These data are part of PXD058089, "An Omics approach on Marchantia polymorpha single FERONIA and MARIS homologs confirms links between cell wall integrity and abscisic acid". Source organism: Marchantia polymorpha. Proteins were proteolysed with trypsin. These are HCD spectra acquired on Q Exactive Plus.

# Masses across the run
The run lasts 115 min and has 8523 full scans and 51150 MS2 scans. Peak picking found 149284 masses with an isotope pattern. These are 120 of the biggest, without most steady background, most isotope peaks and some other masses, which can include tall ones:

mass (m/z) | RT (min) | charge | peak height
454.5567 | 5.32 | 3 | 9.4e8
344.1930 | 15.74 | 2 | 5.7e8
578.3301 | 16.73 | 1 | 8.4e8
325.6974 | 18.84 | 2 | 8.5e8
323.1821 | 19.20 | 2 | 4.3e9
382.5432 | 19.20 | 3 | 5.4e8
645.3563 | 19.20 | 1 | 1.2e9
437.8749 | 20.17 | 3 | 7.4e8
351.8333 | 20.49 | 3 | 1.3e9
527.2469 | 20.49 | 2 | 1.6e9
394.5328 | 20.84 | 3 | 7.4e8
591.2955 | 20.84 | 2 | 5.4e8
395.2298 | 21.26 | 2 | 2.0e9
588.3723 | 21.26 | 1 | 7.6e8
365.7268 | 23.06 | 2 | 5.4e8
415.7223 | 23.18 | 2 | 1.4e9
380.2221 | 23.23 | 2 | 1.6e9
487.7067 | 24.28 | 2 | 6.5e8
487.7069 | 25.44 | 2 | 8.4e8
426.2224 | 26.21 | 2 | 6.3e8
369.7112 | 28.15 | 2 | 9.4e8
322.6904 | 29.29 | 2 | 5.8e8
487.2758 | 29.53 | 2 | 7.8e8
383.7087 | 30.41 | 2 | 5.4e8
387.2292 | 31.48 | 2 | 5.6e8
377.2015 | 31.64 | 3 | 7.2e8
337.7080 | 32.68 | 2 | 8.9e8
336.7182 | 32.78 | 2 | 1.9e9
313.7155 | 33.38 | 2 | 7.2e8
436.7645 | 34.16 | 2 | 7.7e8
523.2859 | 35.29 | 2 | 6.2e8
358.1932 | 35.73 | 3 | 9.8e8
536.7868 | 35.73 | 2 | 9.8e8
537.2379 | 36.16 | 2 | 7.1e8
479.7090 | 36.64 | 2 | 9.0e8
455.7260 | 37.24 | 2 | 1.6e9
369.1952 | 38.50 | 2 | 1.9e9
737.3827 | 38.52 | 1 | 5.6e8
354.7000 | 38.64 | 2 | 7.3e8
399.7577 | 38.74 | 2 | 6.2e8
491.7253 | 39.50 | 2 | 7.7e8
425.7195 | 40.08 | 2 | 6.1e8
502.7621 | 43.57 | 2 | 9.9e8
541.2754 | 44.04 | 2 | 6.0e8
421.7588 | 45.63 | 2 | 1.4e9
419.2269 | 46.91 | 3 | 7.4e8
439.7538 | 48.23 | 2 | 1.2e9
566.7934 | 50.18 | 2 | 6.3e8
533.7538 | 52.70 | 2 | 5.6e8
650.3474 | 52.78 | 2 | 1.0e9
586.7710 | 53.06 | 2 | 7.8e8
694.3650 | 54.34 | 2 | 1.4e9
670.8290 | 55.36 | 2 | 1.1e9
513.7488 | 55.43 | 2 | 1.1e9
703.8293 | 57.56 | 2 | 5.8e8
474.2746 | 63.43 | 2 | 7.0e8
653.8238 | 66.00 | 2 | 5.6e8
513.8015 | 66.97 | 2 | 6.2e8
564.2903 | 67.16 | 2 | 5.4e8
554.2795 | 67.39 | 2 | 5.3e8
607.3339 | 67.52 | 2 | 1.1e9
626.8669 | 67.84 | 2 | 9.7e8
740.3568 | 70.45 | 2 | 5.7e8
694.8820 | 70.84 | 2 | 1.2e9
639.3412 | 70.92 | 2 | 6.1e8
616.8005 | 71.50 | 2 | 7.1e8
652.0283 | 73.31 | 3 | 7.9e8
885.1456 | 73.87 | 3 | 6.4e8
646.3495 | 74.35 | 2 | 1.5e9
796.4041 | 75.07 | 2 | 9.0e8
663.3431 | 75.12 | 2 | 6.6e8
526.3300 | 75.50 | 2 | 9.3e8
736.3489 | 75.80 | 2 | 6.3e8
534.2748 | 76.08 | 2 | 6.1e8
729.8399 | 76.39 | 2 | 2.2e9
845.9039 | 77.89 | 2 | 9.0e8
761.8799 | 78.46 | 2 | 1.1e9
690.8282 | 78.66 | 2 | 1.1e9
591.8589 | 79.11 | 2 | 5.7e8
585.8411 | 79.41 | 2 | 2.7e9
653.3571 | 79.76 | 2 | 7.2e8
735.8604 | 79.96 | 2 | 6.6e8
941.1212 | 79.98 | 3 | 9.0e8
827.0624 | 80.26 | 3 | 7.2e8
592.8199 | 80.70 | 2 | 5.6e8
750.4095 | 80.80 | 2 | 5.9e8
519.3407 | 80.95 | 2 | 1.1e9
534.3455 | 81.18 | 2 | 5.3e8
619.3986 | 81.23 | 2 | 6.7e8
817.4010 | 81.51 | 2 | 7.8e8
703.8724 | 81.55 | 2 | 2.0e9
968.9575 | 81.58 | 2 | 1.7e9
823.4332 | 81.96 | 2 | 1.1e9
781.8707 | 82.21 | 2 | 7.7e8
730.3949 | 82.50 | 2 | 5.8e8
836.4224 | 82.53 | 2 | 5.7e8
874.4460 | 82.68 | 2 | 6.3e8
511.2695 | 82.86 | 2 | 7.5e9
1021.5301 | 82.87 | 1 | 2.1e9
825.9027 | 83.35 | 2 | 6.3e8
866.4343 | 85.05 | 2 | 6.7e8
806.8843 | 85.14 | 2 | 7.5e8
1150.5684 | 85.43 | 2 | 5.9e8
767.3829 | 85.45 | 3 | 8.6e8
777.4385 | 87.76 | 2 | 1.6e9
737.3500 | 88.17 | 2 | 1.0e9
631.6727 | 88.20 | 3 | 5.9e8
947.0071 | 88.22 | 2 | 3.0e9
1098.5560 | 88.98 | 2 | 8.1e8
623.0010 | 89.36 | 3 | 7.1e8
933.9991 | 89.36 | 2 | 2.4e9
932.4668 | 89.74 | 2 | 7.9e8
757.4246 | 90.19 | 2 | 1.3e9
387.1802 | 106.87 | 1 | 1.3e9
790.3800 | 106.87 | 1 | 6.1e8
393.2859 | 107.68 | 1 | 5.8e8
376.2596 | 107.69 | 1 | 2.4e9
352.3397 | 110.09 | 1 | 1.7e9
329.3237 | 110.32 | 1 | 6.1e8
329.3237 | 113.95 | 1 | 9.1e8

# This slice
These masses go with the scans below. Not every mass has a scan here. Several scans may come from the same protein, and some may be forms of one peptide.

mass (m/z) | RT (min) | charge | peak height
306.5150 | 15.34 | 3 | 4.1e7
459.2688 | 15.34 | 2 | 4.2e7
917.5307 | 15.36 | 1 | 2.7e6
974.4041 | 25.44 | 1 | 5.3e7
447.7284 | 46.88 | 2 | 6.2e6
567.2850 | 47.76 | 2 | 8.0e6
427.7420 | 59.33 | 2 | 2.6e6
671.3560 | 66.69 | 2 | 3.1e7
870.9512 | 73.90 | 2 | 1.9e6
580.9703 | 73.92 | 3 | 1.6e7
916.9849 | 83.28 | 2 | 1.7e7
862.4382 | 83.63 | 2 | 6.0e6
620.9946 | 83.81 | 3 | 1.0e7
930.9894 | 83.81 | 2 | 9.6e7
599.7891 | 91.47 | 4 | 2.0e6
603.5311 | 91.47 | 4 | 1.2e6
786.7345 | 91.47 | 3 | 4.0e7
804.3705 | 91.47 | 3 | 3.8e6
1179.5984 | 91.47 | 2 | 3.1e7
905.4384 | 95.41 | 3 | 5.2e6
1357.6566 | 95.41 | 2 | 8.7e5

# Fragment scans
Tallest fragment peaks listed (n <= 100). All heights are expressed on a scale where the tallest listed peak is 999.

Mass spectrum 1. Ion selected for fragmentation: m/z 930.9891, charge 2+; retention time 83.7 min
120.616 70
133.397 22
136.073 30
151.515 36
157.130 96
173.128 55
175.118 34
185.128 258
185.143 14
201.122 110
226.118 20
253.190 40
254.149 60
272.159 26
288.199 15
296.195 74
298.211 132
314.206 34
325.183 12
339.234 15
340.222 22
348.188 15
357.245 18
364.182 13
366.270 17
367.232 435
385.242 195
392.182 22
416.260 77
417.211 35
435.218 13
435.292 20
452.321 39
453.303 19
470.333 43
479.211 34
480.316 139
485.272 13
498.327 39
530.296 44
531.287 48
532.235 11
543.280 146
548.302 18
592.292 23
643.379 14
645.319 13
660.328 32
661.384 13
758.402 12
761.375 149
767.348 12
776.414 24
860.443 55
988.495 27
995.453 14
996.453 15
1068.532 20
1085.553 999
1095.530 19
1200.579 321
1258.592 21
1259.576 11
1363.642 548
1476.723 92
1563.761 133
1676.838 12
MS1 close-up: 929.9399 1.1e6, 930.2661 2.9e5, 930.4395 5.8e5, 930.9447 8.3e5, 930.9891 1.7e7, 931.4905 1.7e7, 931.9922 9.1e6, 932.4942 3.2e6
Fragment annotation: imm Y (136.07) | a2 (157.13) | int(LS-CO) (173.13) | y1 (175.12) | b2 (185.13) | int(LS) (201.12) | int(PQ) (226.12) | y2 (288.20) | int(LLS-H2O) (296.20) | b3 (298.21) | int(LLS) (314.21) | int(PQV) (325.18) | a4 (357.25) | int(SIY) (364.18) | b4-H2O (367.23) | b4 (385.24) | int(IYD) (392.18) | y3 (416.26) | a5 (470.33) | int(SIYD) (479.21) | b5-H2O (480.32) | b5 (498.33) | y4 (531.29) | y9^2 (543.28) | b6-H2O (643.38) | y5 (660.33) | b6 (661.38) | b7-H2O (758.40) | y6 (761.38) | b7 (776.41) | y7 (860.44) | y8 (988.50) | y9-NH3 (1068.53) | y9 (1085.55) | y10 (1200.58) | y11 (1363.64) | y12 (1476.72) | y13 (1563.76) | y14 (1676.84)
Call: ALLSIYDPQVTEDQIR
Probability correct: 99%

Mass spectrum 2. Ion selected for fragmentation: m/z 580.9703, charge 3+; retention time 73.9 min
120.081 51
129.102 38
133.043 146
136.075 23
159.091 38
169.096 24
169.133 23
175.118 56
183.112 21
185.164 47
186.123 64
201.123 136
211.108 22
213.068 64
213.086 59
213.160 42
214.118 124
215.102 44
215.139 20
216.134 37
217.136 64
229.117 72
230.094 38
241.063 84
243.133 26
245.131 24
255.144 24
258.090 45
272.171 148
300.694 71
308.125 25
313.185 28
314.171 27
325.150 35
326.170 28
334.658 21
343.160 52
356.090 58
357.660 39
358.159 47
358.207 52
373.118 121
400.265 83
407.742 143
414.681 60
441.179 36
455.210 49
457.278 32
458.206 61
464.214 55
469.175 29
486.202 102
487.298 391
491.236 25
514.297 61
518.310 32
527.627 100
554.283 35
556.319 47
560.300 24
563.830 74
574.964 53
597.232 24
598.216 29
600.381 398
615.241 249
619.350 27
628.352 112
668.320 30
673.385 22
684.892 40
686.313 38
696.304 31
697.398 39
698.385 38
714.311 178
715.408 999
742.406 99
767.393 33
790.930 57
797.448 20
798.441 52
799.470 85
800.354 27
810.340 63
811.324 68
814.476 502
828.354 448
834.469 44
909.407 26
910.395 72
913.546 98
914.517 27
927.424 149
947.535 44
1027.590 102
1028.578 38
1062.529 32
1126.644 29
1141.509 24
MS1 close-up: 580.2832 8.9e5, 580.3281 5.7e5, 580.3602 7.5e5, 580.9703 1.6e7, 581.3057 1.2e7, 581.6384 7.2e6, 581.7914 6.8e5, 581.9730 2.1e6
Fragment annotation: a1 (133.04) | y1 (175.12) | int(IS-H2O) (183.11) | int(VN-CO) (186.12) | int(IS) (201.12) | int(PD) (213.09) | int(VN) (214.12) | int(VD) (215.10) | int(IE-CO) (215.14) | int(SK) (216.13) | int(DI) (229.12) | a2 (230.09) | int(IE) (243.13) | y2-NH3 (255.14) | b2 (258.09) | y2 (272.17) | y5^2 (300.69) | int(VNV) (313.19) | int(VVD) (314.17) | int(EVN-H2O) (325.15) | int(PDI) (326.17) | int(EVN) (343.16) | int(DIE) (358.16) | y6^2 (358.21) | b3 (373.12) | y3 (400.27) | y7^2 (407.74) | int(PDIE) (455.21) | y8^2 (457.28) | a4 (458.21) | b4 (486.20) | y4 (487.30) | y9^2 (514.30) | y14^3 (527.63) | int(PDIEV) (554.28) | y10^2 (563.83) | parent-H2O^3 (574.96) | b5-H2O (597.23) | y5 (600.38) | b5 (615.24) | y11-H2O^2 (619.35) | y11^2 (628.35) | int(PDIEVN) (668.32) | y12^2 (684.89) | a6 (686.31) | b6-H2O (696.30) | y6-H2O (697.40) | y6-NH3 (698.39) | b6 (714.31) | y6 (715.41) | y13^2 (742.41) | y14^2 (790.93) | y7-NH3 (797.45) | a7 (800.35) | b7-H2O (810.34) | b7-NH3 (811.32) | y7 (814.48) | b7 (828.35) | b8-H2O (909.41) | b8-NH3 (910.40) | y8 (913.55) | b8 (927.42) | y9 (1027.59) | y10 (1126.64) | b10 (1141.51)
Call: C(+57.02)PDIEVNVVDISKPR
Probability correct: 99%

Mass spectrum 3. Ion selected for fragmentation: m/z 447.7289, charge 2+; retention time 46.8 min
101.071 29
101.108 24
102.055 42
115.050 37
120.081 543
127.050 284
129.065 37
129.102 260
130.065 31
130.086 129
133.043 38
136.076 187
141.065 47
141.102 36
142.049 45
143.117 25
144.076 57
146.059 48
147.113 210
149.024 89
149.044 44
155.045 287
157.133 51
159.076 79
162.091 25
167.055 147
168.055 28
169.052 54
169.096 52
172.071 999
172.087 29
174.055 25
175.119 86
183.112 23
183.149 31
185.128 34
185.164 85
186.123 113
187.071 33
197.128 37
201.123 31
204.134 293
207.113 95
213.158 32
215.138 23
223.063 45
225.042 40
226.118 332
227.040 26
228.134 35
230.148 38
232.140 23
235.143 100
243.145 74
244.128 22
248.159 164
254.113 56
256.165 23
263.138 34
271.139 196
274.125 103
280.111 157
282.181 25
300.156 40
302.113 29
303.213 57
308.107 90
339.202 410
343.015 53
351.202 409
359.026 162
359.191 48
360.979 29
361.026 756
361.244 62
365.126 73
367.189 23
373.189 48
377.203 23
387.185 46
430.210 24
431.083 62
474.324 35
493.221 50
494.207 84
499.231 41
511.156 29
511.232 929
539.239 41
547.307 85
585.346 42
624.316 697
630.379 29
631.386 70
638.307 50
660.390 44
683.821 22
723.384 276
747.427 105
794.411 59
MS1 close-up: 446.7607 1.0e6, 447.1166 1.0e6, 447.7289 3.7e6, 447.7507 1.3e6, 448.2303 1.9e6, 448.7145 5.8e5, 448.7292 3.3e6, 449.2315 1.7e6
Fragment annotation: imm K (101.11) | imm F (120.08) | y1-H2O (129.10) | y1-NH3 (130.09) | imm C(cam) (133.04) | a2 (144.08) | y1 (147.11) | b2-NH3 (155.05) | b2 (172.07) | int(VI-CO) (185.16) | y2-H2O (186.12) | y2 (204.13) | int(VI) (213.16) | a3 (243.15) | b3-NH3 (254.11) | b3 (271.14) | int(C(+57.02)F-CO) (280.11) | int(C(+57.02)F) (308.11) | y3 (351.20) | int(C(+57.02)FG) (365.13) | int(VIC(+57.02)) (373.19) | y4-H2O (493.22) | y4-NH3 (494.21) | y4 (511.23) | y5 (624.32) | y6 (723.38)
Call: GNVIC(+57.02)FGK
Probability correct: 99%

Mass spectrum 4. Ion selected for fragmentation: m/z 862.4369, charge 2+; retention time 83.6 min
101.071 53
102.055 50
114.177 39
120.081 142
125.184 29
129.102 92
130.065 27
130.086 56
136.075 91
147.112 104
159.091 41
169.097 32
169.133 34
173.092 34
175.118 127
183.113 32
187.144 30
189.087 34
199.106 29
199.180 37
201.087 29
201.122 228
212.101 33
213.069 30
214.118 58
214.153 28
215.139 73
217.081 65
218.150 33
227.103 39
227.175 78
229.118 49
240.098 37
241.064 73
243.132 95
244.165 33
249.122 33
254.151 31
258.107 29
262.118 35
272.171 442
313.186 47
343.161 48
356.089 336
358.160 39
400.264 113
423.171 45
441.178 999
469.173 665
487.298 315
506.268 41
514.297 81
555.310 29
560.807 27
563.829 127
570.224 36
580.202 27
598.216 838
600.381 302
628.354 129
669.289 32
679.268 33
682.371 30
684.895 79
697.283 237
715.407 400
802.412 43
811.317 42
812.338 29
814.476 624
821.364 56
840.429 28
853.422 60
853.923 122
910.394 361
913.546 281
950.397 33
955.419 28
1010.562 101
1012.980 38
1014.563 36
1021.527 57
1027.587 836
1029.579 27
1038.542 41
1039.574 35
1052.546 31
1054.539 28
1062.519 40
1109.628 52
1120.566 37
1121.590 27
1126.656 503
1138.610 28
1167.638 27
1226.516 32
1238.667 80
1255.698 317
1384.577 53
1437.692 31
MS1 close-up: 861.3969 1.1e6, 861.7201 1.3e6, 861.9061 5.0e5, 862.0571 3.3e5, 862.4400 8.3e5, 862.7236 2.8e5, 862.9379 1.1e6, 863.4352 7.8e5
Relative to scan 2, the neutral mass is about 17.03 Da lighter. The peaks in common include scan 2's y7, y8, y9, y9^2, y10, y10^2, y11^2 and y12^2. Shifted by that mass: that scan's b2 to 241.06, b3 to 356.09, b4 to 469.17, b5 to 598.22, b6 to 697.28.
Fragment annotation: imm E (102.06) | y1 (175.12) | int(IS-H2O) (183.11) | int(IS) (201.12) | a2 (213.07) | int(VN) (214.12) | int(IE-CO) (215.14) | int(DI) (229.12) | b2 (241.06) | int(IE) (243.13) | y2 (272.17) | int(VNV) (313.19) | int(EVN) (343.16) | b3 (356.09) | int(DIE) (358.16) | y3 (400.26) | a4 (441.18) | b4 (469.17) | y4 (487.30) | y9^2 (514.30) | y10^2 (563.83) | a5 (570.22) | b5-H2O (580.20) | b5 (598.22) | y5 (600.38) | y11^2 (628.35) | a6 (669.29) | b6-H2O (679.27) | y12^2 (684.90) | b6 (697.28) | y6 (715.41) | y7 (814.48) | parent-H2O^2 (853.42) | parent-NH3^2 (853.92) | b8 (910.39) | y8 (913.55) | y9-NH3 (1010.56) | y9 (1027.59) | y10-NH3 (1109.63) | y10 (1126.66) | y11-NH3 (1238.67) | y11 (1255.70)
Call: C(+39.99)PDIEVNVVDISKPR
Probability correct: 75%
Other candidates: anything else, probability 25%

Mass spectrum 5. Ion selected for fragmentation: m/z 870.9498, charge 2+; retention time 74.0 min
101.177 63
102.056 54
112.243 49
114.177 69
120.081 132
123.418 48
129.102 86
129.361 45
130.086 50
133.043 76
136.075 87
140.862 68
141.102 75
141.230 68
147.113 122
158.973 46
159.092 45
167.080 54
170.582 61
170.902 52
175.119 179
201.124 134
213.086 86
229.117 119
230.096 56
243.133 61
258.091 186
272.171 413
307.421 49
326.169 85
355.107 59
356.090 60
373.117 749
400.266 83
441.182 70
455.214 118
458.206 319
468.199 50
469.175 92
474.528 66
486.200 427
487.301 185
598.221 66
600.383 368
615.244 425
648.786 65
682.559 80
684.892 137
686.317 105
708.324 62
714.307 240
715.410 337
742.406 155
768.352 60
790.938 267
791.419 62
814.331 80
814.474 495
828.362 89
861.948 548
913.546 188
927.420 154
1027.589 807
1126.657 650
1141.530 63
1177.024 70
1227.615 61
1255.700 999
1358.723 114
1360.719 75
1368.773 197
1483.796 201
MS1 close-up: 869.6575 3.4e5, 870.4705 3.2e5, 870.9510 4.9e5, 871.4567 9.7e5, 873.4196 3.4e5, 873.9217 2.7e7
Same neutral mass as scan 2, at another charge and at about the same time. The peaks in common include that scan's y6, y7, y8, y9, y10, y12^2, y13^2 and y14^2.
Fragment annotation: imm E (102.06) | a1 (133.04) | y1 (175.12) | int(IS) (201.12) | int(PD) (213.09) | int(DI) (229.12) | a2 (230.10) | int(IE) (243.13) | b2 (258.09) | y2 (272.17) | int(PDI) (326.17) | b3-H2O (355.11) | b3 (373.12) | y3 (400.27) | int(PDIE) (455.21) | a4 (458.21) | b4 (486.20) | y4 (487.30) | y5 (600.38) | b5 (615.24) | y12^2 (684.89) | a6 (686.32) | b6 (714.31) | y6 (715.41) | y13^2 (742.41) | y14^2 (790.94) | y7 (814.47) | b7 (828.36) | parent-H2O^2 (861.95) | y8 (913.55) | b8 (927.42) | y9 (1027.59) | y10 (1126.66) | b10 (1141.53) | y11 (1255.70) | y12 (1368.77) | y13 (1483.80)
Call: C(+57.02)PDIEVNVVDISKPR
Probability correct: 99%

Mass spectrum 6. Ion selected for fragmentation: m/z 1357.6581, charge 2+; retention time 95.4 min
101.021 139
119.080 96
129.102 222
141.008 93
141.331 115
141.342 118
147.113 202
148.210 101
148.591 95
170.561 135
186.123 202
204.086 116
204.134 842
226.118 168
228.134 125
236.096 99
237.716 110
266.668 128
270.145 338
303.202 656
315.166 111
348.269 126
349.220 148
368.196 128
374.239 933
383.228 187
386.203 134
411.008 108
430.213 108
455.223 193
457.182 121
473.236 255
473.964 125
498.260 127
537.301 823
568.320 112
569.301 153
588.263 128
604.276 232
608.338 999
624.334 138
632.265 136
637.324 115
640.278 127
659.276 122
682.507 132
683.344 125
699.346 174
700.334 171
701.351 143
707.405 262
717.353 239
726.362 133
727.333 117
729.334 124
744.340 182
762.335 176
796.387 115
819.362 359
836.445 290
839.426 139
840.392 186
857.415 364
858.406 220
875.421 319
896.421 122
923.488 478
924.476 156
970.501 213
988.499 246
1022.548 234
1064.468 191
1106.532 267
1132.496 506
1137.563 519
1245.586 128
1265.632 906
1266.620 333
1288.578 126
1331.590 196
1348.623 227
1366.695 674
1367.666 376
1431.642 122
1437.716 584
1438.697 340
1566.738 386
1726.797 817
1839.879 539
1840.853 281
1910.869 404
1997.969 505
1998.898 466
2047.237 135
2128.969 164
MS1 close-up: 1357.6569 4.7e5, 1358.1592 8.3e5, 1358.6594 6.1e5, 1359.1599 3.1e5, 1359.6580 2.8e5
Fragment annotation: y1-H2O (129.10) | y1 (147.11) | y2-H2O (186.12) | y2 (204.13) | int(IN) (228.13) | b3-H2O (270.15) | y3 (303.20) | int(SIN) (315.17) | y4 (374.24) | b4-H2O (383.23) | int(SINA) (386.20) | int(INAM) (430.21) | b5-NH3 (498.26) | y5 (537.30) | b6-NH3 (569.30) | y6 (608.34) | b7-H2O (699.35) | b7-NH3 (700.33) | y7 (707.41) | b7 (717.35) | y8 (836.45) | b9-H2O (857.42) | b9-NH3 (858.41) | b9 (875.42) | y9 (923.49) | b10-H2O (970.50) | b10 (988.50) | y10 (1022.55) | y11 (1137.56) | y13 (1265.63) | b13-NH3 (1331.59) | b13 (1348.62) | y14 (1366.70) | b14-H2O (1431.64) | y15 (1437.72) | y16 (1566.74) | y17 (1726.80) | y18 (1839.88) | y20 (1997.97) | y21 (2128.97)
Call: ISSINAMSALC(+57.02)EATGADVSEVAYAVGK
Probability correct: 99%

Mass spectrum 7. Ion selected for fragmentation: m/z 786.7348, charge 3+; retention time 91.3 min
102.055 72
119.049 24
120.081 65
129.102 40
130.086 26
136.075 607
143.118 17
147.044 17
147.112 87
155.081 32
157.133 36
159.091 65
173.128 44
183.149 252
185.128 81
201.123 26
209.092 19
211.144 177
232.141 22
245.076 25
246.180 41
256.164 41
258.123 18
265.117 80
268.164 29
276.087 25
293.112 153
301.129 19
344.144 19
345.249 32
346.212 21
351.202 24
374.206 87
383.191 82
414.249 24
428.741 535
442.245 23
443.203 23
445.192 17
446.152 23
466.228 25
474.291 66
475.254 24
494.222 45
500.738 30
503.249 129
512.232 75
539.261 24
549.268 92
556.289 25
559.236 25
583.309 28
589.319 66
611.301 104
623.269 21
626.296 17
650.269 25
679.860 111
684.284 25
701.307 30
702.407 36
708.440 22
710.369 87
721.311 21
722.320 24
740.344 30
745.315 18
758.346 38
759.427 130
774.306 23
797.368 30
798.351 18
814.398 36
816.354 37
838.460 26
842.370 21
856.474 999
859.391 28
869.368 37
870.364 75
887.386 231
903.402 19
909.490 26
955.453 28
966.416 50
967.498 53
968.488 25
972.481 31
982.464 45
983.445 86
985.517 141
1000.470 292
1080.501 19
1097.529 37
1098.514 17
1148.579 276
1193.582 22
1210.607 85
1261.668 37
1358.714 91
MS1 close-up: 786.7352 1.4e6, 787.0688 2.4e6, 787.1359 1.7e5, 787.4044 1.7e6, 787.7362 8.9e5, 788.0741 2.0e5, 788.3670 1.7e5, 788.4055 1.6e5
Fragment annotation: imm E (102.06) | y1-H2O (129.10) | y1-NH3 (130.09) | imm Y (136.08) | y1 (147.11) | int(PG) (155.08) | a2 (157.13) | imm W (159.09) | y3^2 (173.13) | int(LP-CO) (183.15) | b2 (185.13) | int(LP) (211.14) | int(DE) (245.08) | y2 (246.18) | b3 (256.16) | int(AW) (258.12) | int(YE-CO) (265.12) | int(PGL) (268.16) | int(YE) (293.11) | int(WN) (301.13) | int(DEV) (344.14) | y3 (345.25) | int(PIY) (374.21) | int(PGLD) (383.19) | a4 (414.25) | y8^2 (428.74) | b4 (442.25) | int(AAWN) (443.20) | int(SDEL) (445.19) | int(NSDE) (446.15) | y4 (474.29) | int(PIYE) (503.25) | int(PGLDE) (512.23) | b5-NH3 (539.26) | b5 (556.29) | y5 (589.32) | int(PGLDEV) (611.30) | b6-NH3 (626.30) | y12^2 (679.86) | y6 (702.41) | b7 (758.35) | y7 (759.43) | y8-H2O (838.46) | y8 (856.47) | a8 (859.39) | b8-H2O (869.37) | b8-NH3 (870.36) | b8 (887.39) | y9-H2O (967.50) | y9-NH3 (968.49) | a9 (972.48) | b9-H2O (982.46) | b9-NH3 (983.45) | y9 (985.52) | b9 (1000.47) | b10-NH3 (1080.50) | b10 (1097.53) | y10 (1148.58) | b11-NH3 (1193.58) | b11 (1210.61) | y11 (1261.67) | y12 (1358.71)
Call: IAAWNSDELPIYEPGLDEVVK
Probability correct: 99%

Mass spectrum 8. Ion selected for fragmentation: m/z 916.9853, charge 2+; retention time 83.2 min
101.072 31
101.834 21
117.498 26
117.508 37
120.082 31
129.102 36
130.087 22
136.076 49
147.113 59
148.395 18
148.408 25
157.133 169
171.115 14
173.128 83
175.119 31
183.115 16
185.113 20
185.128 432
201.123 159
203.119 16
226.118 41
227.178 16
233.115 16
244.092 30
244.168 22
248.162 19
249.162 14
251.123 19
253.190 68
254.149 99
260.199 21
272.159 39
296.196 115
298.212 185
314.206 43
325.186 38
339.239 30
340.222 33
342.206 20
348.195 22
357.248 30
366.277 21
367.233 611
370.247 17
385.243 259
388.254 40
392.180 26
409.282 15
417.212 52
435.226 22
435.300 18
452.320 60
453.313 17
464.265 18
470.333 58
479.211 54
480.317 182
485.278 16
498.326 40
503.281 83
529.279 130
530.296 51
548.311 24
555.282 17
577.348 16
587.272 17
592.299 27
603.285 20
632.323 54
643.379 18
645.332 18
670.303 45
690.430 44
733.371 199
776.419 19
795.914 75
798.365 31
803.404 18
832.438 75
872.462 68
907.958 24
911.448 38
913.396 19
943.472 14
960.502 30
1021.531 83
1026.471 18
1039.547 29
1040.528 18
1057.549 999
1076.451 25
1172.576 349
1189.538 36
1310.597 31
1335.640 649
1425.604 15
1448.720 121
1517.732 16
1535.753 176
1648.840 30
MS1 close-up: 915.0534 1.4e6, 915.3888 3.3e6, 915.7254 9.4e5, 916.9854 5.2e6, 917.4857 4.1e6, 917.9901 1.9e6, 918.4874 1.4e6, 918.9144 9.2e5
Fragment annotation: y1-H2O (129.10) | y1-NH3 (130.09) | imm Y (136.08) | y1 (147.11) | a2 (157.13) | int(LS-CO) (173.13) | b2 (185.13) | int(LS) (201.12) | int(PQ) (226.12) | int(DQ) (244.09) | y2 (260.20) | int(LLS-H2O) (296.20) | b3 (298.21) | int(LLS) (314.21) | int(PQV) (325.19) | a4 (357.25) | b4-H2O (367.23) | b4 (385.24) | y3 (388.25) | int(IYD) (392.18) | a5 (470.33) | int(SIYD) (479.21) | b5-H2O (480.32) | b5 (498.33) | y4 (503.28) | y9^2 (529.28) | y5 (632.32) | b6-H2O (643.38) | int(PQVTED) (670.30) | y6 (733.37) | b7 (776.42) | y7 (832.44) | y15-H2O^2 (872.46) | y8-NH3 (943.47) | y8 (960.50) | y9-H2O (1039.55) | y9-NH3 (1040.53) | y9 (1057.55) | y10 (1172.58) | y11 (1335.64) | y12 (1448.72) | y13-H2O (1517.73) | y13 (1535.75) | y14 (1648.84)
Call: ALLSIYDPQVTEDQIK
Probability correct: 99%

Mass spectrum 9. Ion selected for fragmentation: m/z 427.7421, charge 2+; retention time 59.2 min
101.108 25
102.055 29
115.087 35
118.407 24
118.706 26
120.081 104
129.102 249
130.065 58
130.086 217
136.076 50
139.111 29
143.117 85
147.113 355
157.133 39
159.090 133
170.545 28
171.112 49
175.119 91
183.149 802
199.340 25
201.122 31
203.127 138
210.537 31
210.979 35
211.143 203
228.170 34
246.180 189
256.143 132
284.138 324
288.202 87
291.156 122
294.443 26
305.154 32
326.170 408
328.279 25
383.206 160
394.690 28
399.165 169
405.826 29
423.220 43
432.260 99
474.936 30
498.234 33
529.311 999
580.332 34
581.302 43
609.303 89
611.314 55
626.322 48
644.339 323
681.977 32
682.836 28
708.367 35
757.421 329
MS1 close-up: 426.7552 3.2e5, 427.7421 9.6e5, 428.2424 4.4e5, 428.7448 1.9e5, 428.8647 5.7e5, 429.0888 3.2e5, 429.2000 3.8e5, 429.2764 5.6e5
Fragment annotation: imm K (101.11) | y1-H2O (129.10) | y1-NH3 (130.09) | y1 (147.11) | imm W (159.09) | a2 (183.15) | b2 (211.14) | y2-H2O (228.17) | y2 (246.18) | int(PW-CO) (256.14) | int(PW) (284.14) | b3 (326.17) | int(PWV) (383.21) | int(DPW) (399.17) | b4 (423.22) | y3 (432.26) | int(DPWV) (498.23) | y4 (529.31) | a5 (581.30) | b5 (609.30) | y5-H2O (626.32) | y5 (644.34) | b6 (708.37) | y6 (757.42)
Call: PLDPWVK
Probability correct: 99%

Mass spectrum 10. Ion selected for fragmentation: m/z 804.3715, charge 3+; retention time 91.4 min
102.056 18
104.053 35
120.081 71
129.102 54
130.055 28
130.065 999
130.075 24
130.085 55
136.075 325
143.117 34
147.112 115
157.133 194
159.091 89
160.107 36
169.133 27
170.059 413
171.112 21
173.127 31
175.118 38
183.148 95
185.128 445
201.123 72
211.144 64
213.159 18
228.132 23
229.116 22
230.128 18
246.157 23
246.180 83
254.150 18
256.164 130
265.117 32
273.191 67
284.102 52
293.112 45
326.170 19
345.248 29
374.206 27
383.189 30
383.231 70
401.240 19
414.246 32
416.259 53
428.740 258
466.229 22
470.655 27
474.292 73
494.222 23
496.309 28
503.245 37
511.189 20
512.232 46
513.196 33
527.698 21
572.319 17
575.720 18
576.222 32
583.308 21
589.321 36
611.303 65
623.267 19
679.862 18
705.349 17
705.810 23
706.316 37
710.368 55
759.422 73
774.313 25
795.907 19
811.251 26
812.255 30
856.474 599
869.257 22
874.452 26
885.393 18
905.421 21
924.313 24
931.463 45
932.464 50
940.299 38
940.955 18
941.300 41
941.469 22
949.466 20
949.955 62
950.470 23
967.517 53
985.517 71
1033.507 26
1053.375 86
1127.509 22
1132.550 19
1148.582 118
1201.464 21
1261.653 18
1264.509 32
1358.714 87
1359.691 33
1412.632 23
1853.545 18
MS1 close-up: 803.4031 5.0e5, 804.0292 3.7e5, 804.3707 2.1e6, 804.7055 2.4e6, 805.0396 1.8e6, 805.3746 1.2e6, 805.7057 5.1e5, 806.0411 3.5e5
Relative to scan 7, this peptide measures about 52.91 Da heavier. Shared peaks include scan 7's y7, y8, y8^2, y9, y10, y11, y12 and y12^2. Moved by the same mass: scan 7's b7 to 811.25, b8 to 940.30, b9 to 1053.38.
Fragment annotation: imm E (102.06) | y1-H2O (129.10) | y1-NH3 (130.09) | imm Y (136.08) | int(GL-CO) (143.12) | y1 (147.11) | a2 (157.13) | imm W (159.09) | int(GL) (171.11) | y3^2 (173.13) | int(LP-CO) (183.15) | b2 (185.13) | int(LD-CO) (201.12) | int(LP) (211.14) | int(LD) (229.12) | y2 (246.18) | b3 (256.16) | int(YE-CO) (265.12) | int(YE) (293.11) | y3 (345.25) | int(PIY) (374.21) | int(PGLD) (383.19) | y8^2 (428.74) | y4 (474.29) | int(PIYE) (503.25) | int(PGLDE) (512.23) | y5 (589.32) | int(PGLDEV) (611.30) | y12^2 (679.86) | y7 (759.42) | b7 (811.25) | y8 (856.47) | b8 (940.30) | b8 13C (941.30) | y9 (985.52) | b9 (1053.38) | y10 (1148.58) | y11 (1261.65) | y12 (1358.71)
Call: IAAWNSDELPIYEPGLDEVVK, carrying an iron(III) ion in place of three protons (+52.911 Da) at an undetermined site
Probability correct: 90%

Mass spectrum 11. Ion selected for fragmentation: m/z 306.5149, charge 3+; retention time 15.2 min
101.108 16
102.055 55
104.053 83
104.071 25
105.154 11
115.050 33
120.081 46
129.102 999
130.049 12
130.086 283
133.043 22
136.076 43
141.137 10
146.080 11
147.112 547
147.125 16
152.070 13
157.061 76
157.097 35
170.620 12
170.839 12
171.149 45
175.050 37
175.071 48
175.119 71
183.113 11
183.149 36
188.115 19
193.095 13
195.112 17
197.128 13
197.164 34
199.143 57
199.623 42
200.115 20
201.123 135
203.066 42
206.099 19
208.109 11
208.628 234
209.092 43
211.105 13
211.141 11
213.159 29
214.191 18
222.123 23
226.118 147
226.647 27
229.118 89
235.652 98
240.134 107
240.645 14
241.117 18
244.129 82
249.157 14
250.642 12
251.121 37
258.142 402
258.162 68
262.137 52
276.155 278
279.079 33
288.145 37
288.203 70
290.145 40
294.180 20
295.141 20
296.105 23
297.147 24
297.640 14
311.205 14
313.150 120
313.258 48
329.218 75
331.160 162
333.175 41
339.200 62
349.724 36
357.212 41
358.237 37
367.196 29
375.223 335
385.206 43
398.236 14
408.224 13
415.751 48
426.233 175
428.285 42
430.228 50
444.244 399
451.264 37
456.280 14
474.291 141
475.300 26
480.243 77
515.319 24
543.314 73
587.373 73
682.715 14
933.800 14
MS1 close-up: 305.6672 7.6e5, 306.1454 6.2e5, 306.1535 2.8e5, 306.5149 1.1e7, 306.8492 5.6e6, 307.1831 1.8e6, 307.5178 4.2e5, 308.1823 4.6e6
Fragment annotation: imm K (101.11) | imm E (102.06) | y1-H2O (129.10) | y1-NH3 (130.09) | y1 (147.11) | int(VV-CO) (171.15) | a2 (175.07) | y3^2 (188.12) | int(VV) (199.14) | int(VE-CO) (201.12) | b2 (203.07) | int(IV) (213.16) | int(VE) (229.12) | int(DK) (244.13) | y2-H2O (258.14) | y2 (276.16) | b3-H2O (313.15) | b3 (331.16) | y6-NH3^2 (349.72) | y3-H2O (357.21) | y6^2 (358.24) | y3 (375.22) | y7^2 (415.75) | b4-H2O (426.23) | b4 (444.24) | y4-H2O (456.28) | y4 (474.29) | a5 (515.32) | b5 (543.31) | y5 (587.37)
Call: SDKIVVEK
Probability correct: 99%

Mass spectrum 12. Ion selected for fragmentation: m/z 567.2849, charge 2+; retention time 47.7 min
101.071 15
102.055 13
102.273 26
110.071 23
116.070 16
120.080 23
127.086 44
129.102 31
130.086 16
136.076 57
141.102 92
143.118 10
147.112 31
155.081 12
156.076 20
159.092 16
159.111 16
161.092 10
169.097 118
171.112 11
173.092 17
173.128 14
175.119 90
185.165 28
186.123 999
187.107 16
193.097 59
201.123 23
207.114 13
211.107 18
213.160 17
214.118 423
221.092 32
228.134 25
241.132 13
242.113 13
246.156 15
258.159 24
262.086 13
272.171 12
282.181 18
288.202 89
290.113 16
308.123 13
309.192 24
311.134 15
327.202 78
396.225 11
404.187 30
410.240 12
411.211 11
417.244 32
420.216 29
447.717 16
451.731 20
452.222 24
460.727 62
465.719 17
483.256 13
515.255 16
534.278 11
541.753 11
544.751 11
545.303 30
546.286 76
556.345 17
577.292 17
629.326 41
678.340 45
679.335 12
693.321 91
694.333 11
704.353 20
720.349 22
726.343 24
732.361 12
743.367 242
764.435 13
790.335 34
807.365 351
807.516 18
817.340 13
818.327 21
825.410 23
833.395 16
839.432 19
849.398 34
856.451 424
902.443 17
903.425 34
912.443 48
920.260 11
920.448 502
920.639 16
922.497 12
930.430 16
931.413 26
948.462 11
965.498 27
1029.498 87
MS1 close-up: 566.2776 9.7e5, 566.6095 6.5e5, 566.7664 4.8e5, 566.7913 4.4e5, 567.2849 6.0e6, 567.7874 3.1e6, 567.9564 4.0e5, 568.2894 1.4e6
Fragment annotation: imm E (102.06) | y1 (175.12) | int(VL-CO) (185.17) | a2 (186.12) | int(VL) (213.16) | b2 (214.12) | int(LN) (228.13) | int(NM(+15.99)) (262.09) | y2 (288.20) | b3-H2O (309.19) | b3 (327.20) | y6^2 (404.19) | y3 (417.24) | y7^2 (460.73) | y4 (546.29) | y5-CH4SO (629.33) | y5 (693.32) | y6-CH4SO (743.37) | y6-NH3 (790.34) | y6 (807.37) | y7-CH4SO (856.45) | y7-H2O (902.44) | y7-NH3 (903.43) | y7 (920.45)
Call: NVLNM(+15.99)EELR
Probability correct: 99%

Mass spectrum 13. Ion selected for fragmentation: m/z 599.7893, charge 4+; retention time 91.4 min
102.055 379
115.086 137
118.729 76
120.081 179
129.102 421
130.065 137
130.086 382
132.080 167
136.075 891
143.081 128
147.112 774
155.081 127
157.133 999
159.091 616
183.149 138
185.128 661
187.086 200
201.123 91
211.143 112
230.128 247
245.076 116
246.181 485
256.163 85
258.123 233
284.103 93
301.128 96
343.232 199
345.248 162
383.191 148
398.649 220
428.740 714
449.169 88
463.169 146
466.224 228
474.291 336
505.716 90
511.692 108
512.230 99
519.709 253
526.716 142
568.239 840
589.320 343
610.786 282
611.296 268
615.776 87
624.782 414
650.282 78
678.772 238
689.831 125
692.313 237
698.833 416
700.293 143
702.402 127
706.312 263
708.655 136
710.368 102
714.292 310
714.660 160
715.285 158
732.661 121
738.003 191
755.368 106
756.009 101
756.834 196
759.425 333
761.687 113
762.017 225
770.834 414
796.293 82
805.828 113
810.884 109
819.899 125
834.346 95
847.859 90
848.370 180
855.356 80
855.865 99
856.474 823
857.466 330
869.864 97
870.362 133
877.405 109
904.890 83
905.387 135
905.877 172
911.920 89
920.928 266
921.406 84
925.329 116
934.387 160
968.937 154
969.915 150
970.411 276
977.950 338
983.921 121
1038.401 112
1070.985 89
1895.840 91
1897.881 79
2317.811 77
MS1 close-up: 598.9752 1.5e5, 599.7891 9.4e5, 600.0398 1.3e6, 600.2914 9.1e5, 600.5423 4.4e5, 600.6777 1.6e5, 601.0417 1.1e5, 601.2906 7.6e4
Fragment annotation: nothing assigned
Call: none found

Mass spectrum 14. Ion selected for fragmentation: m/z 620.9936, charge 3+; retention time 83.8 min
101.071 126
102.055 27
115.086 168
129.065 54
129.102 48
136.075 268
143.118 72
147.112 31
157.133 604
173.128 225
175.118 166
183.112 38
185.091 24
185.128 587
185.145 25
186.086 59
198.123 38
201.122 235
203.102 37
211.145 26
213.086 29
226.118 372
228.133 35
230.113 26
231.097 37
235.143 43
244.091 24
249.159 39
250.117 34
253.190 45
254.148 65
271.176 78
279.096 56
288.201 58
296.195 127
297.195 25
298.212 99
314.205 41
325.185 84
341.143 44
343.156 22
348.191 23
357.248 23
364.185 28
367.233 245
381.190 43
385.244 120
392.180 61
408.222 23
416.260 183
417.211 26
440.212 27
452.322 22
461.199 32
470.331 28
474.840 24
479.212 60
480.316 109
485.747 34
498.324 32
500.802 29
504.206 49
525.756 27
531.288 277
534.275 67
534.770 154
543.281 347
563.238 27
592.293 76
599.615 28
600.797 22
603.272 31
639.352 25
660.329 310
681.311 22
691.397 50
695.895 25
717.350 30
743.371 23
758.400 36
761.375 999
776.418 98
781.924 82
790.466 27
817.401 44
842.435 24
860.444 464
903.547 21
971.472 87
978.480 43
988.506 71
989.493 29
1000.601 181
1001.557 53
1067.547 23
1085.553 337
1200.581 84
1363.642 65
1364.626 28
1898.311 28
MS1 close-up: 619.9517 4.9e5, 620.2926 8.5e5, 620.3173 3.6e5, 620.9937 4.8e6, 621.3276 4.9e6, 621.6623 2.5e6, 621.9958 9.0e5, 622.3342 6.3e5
The same neutral mass as scan 1, at another charge and at about the same time. Recurring here: scan 1's y5, y6, y7, y8, y9, y9^2, y10 and y11.
Fragment annotation: imm Q (101.07) | imm E (102.06) | imm Y (136.08) | a2 (157.13) | int(LS-CO) (173.13) | y1 (175.12) | int(LS-H2O) (183.11) | int(DP-CO) (185.09) | b2 (185.13) | int(PQ-CO) (198.12) | int(LS) (201.12) | int(TE-CO) (203.10) | int(DP) (213.09) | int(PQ) (226.12) | int(QV) (228.13) | int(TE) (231.10) | int(DQ) (244.09) | y2-NH3 (271.18) | int(YD) (279.10) | y2 (288.20) | int(LLS-H2O) (296.20) | b3 (298.21) | int(LLS) (314.21) | int(PQV) (325.19) | int(DPQ) (341.14) | a4 (357.25) | int(SIY) (364.19) | b4-H2O (367.23) | y6^2 (381.19) | b4 (385.24) | int(IYD) (392.18) | y3 (416.26) | int(DPQV) (440.21) | a5 (470.33) | int(SIYD) (479.21) | b5-H2O (480.32) | y8-H2O^2 (485.75) | b5 (498.32) | int(YDPQ) (504.21) | y4 (531.29) | y9-H2O^2 (534.28) | y9-NH3^2 (534.77) | y9^2 (543.28) | y10^2 (600.80) | y5 (660.33) | y6-H2O (743.37) | b7-H2O (758.40) | y6 (761.38) | b7 (776.42) | y7-H2O (842.44) | y7 (860.44) | y8-NH3 (971.47) | y8 (988.51) | y9-H2O (1067.55) | y9 (1085.55) | y10 (1200.58) | y11 (1363.64)
Call: ALLSIYDPQVTEDQIR
Probability correct: 99%
Likely co-fragmented peptide: AGGLGDLNYPLVSDLTKK, charge 3, m/z 621.01; its peaks: b2 (129.07) | y1 (147.11) | b3 (186.09) | y6 (691.40) | y7 (790.47) | y8 (903.55) | y9 (1000.60)

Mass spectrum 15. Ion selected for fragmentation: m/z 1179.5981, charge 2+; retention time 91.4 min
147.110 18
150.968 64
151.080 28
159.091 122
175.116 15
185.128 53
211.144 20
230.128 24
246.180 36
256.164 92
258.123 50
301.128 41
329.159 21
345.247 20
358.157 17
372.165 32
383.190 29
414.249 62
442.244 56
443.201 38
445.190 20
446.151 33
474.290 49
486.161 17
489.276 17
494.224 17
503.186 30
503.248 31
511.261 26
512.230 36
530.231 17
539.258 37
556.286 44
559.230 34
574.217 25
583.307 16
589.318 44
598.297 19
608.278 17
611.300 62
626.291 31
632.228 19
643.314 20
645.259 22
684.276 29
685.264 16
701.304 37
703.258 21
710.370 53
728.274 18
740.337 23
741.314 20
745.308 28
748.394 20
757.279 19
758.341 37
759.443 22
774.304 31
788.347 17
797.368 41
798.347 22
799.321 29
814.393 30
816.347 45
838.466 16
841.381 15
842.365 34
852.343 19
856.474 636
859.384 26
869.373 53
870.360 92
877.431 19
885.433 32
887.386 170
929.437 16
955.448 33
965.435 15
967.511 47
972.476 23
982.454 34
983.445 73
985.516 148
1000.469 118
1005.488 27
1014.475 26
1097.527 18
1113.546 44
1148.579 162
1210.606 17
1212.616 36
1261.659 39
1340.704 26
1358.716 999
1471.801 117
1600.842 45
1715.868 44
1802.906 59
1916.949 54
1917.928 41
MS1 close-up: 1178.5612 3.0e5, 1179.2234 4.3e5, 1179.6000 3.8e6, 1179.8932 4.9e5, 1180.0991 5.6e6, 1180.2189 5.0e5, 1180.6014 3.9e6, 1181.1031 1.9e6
The same neutral mass as scan 7, in a different charge state and at about the same time. Recurring here: that scan's y3, y4, y5, y8, y9, y10, y11 and y12.
Fragment annotation: y1 (147.11) | imm W (159.09) | b2 (185.13) | int(LP) (211.14) | int(AW-CO) (230.13) | y2 (246.18) | b3 (256.16) | int(AW) (258.12) | int(WN) (301.13) | int(AAW) (329.16) | y3 (345.25) | int(DEL) (358.16) | int(AWN) (372.17) | int(PGLD) (383.19) | a4 (414.25) | b4 (442.24) | int(AAWN) (443.20) | int(SDEL) (445.19) | int(NSDE) (446.15) | y4 (474.29) | int(WNSD) (503.19) | int(PIYE) (503.25) | int(PGLDE) (512.23) | b5-NH3 (539.26) | b5 (556.29) | y5 (589.32) | int(PGLDEV) (611.30) | b6-NH3 (626.29) | b6 (643.31) | b7-H2O (740.34) | b7-NH3 (741.31) | b7 (758.34) | y8-H2O (838.47) | y8 (856.47) | b8-H2O (869.37) | b8-NH3 (870.36) | b8 (887.39) | y9-H2O (967.51) | a9 (972.48) | b9-H2O (982.45) | b9-NH3 (983.45) | y9 (985.52) | b9 (1000.47) | b10 (1097.53) | y10 (1148.58) | b11 (1210.61) | y11 (1261.66) | y12-H2O (1340.70) | y12 (1358.72) | y13 (1471.80) | y14 (1600.84) | y15 (1715.87) | y16 (1802.91) | y17 (1916.95)
Call: IAAWNSDELPIYEPGLDEVVK
Probability correct: 99%
Likely co-fragmented peptide: FETPVFSPTTDQGFSFGPSTAESLQESTASQVR, charge 3, m/z 1179.22; its peaks: y4 (489.28) | y7 (748.39) | y8 (877.43) | y9 (1005.49)

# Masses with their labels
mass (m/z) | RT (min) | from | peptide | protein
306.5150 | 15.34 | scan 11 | SDKIVVEK | UDP-glucose 6-dehydrogenase (A0A176W7A5)
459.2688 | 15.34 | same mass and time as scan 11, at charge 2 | SDKIVVEK | UDP-glucose 6-dehydrogenase (A0A176W7A5)
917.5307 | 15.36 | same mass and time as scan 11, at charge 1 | SDKIVVEK | UDP-glucose 6-dehydrogenase (A0A176W7A5)
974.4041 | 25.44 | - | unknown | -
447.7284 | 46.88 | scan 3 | GNVIC(+57.02)FGK | rpl16
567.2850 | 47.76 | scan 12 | NVLNM(+15.99)EELR | UDP-glucose 6-dehydrogenase (A0A176W7A5)
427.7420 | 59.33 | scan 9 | PLDPWVK | UDP-glucose 6-dehydrogenase (A0A176W7A5)
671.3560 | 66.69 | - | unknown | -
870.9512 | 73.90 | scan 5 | C(+57.02)PDIEVNVVDISKPR | UDP-glucose 6-dehydrogenase (A0A176W7A5)
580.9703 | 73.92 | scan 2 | C(+57.02)PDIEVNVVDISKPR | UDP-glucose 6-dehydrogenase (A0A176W7A5)
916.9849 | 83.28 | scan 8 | ALLSIYDPQVTEDQIK | a variant or close relative of UDP-glucose 6-dehydrogenase (A0A176W7A5)
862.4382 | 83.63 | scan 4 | C(+39.99)PDIEVNVVDISKPR (uncertain) | UDP-glucose 6-dehydrogenase (A0A176W7A5), if the peptide is right
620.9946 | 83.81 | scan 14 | ALLSIYDPQVTEDQIR | UDP-glucose 6-dehydrogenase (A0A176W7A5)
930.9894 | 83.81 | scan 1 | ALLSIYDPQVTEDQIR | UDP-glucose 6-dehydrogenase (A0A176W7A5)
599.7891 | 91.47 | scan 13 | unknown | -
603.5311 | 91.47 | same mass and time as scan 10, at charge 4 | IAAWNSDELPIYEPGLDEVVK with an iron(III) ion in place of three protons (+52.911 Da); the site is not settled | UDP-glucose 6-dehydrogenase (A0A176W7A5)
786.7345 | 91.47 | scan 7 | IAAWNSDELPIYEPGLDEVVK | UDP-glucose 6-dehydrogenase (A0A176W7A5)
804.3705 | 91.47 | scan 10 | IAAWNSDELPIYEPGLDEVVK, carrying an iron(III) ion in place of three protons (+52.911 Da) at an undetermined site | UDP-glucose 6-dehydrogenase (A0A176W7A5)
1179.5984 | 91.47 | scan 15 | IAAWNSDELPIYEPGLDEVVK | UDP-glucose 6-dehydrogenase (A0A176W7A5)
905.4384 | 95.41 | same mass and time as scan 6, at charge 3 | ISSINAMSALC(+57.02)EATGADVSEVAYAVGK | UDP-glucose 6-dehydrogenase (A0A176W7A5)
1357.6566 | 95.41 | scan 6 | ISSINAMSALC(+57.02)EATGADVSEVAYAVGK | UDP-glucose 6-dehydrogenase (A0A176W7A5)

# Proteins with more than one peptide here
- Scans 1, 2, 5, 6, 7, 8, 9, 10, 11, 12, 14 and 15: 8 peptides of UDP-glucose 6-dehydrogenase (AXG93_115s1920, A0A176W7A5) or of its close relatives. Scan 4 may belong here too.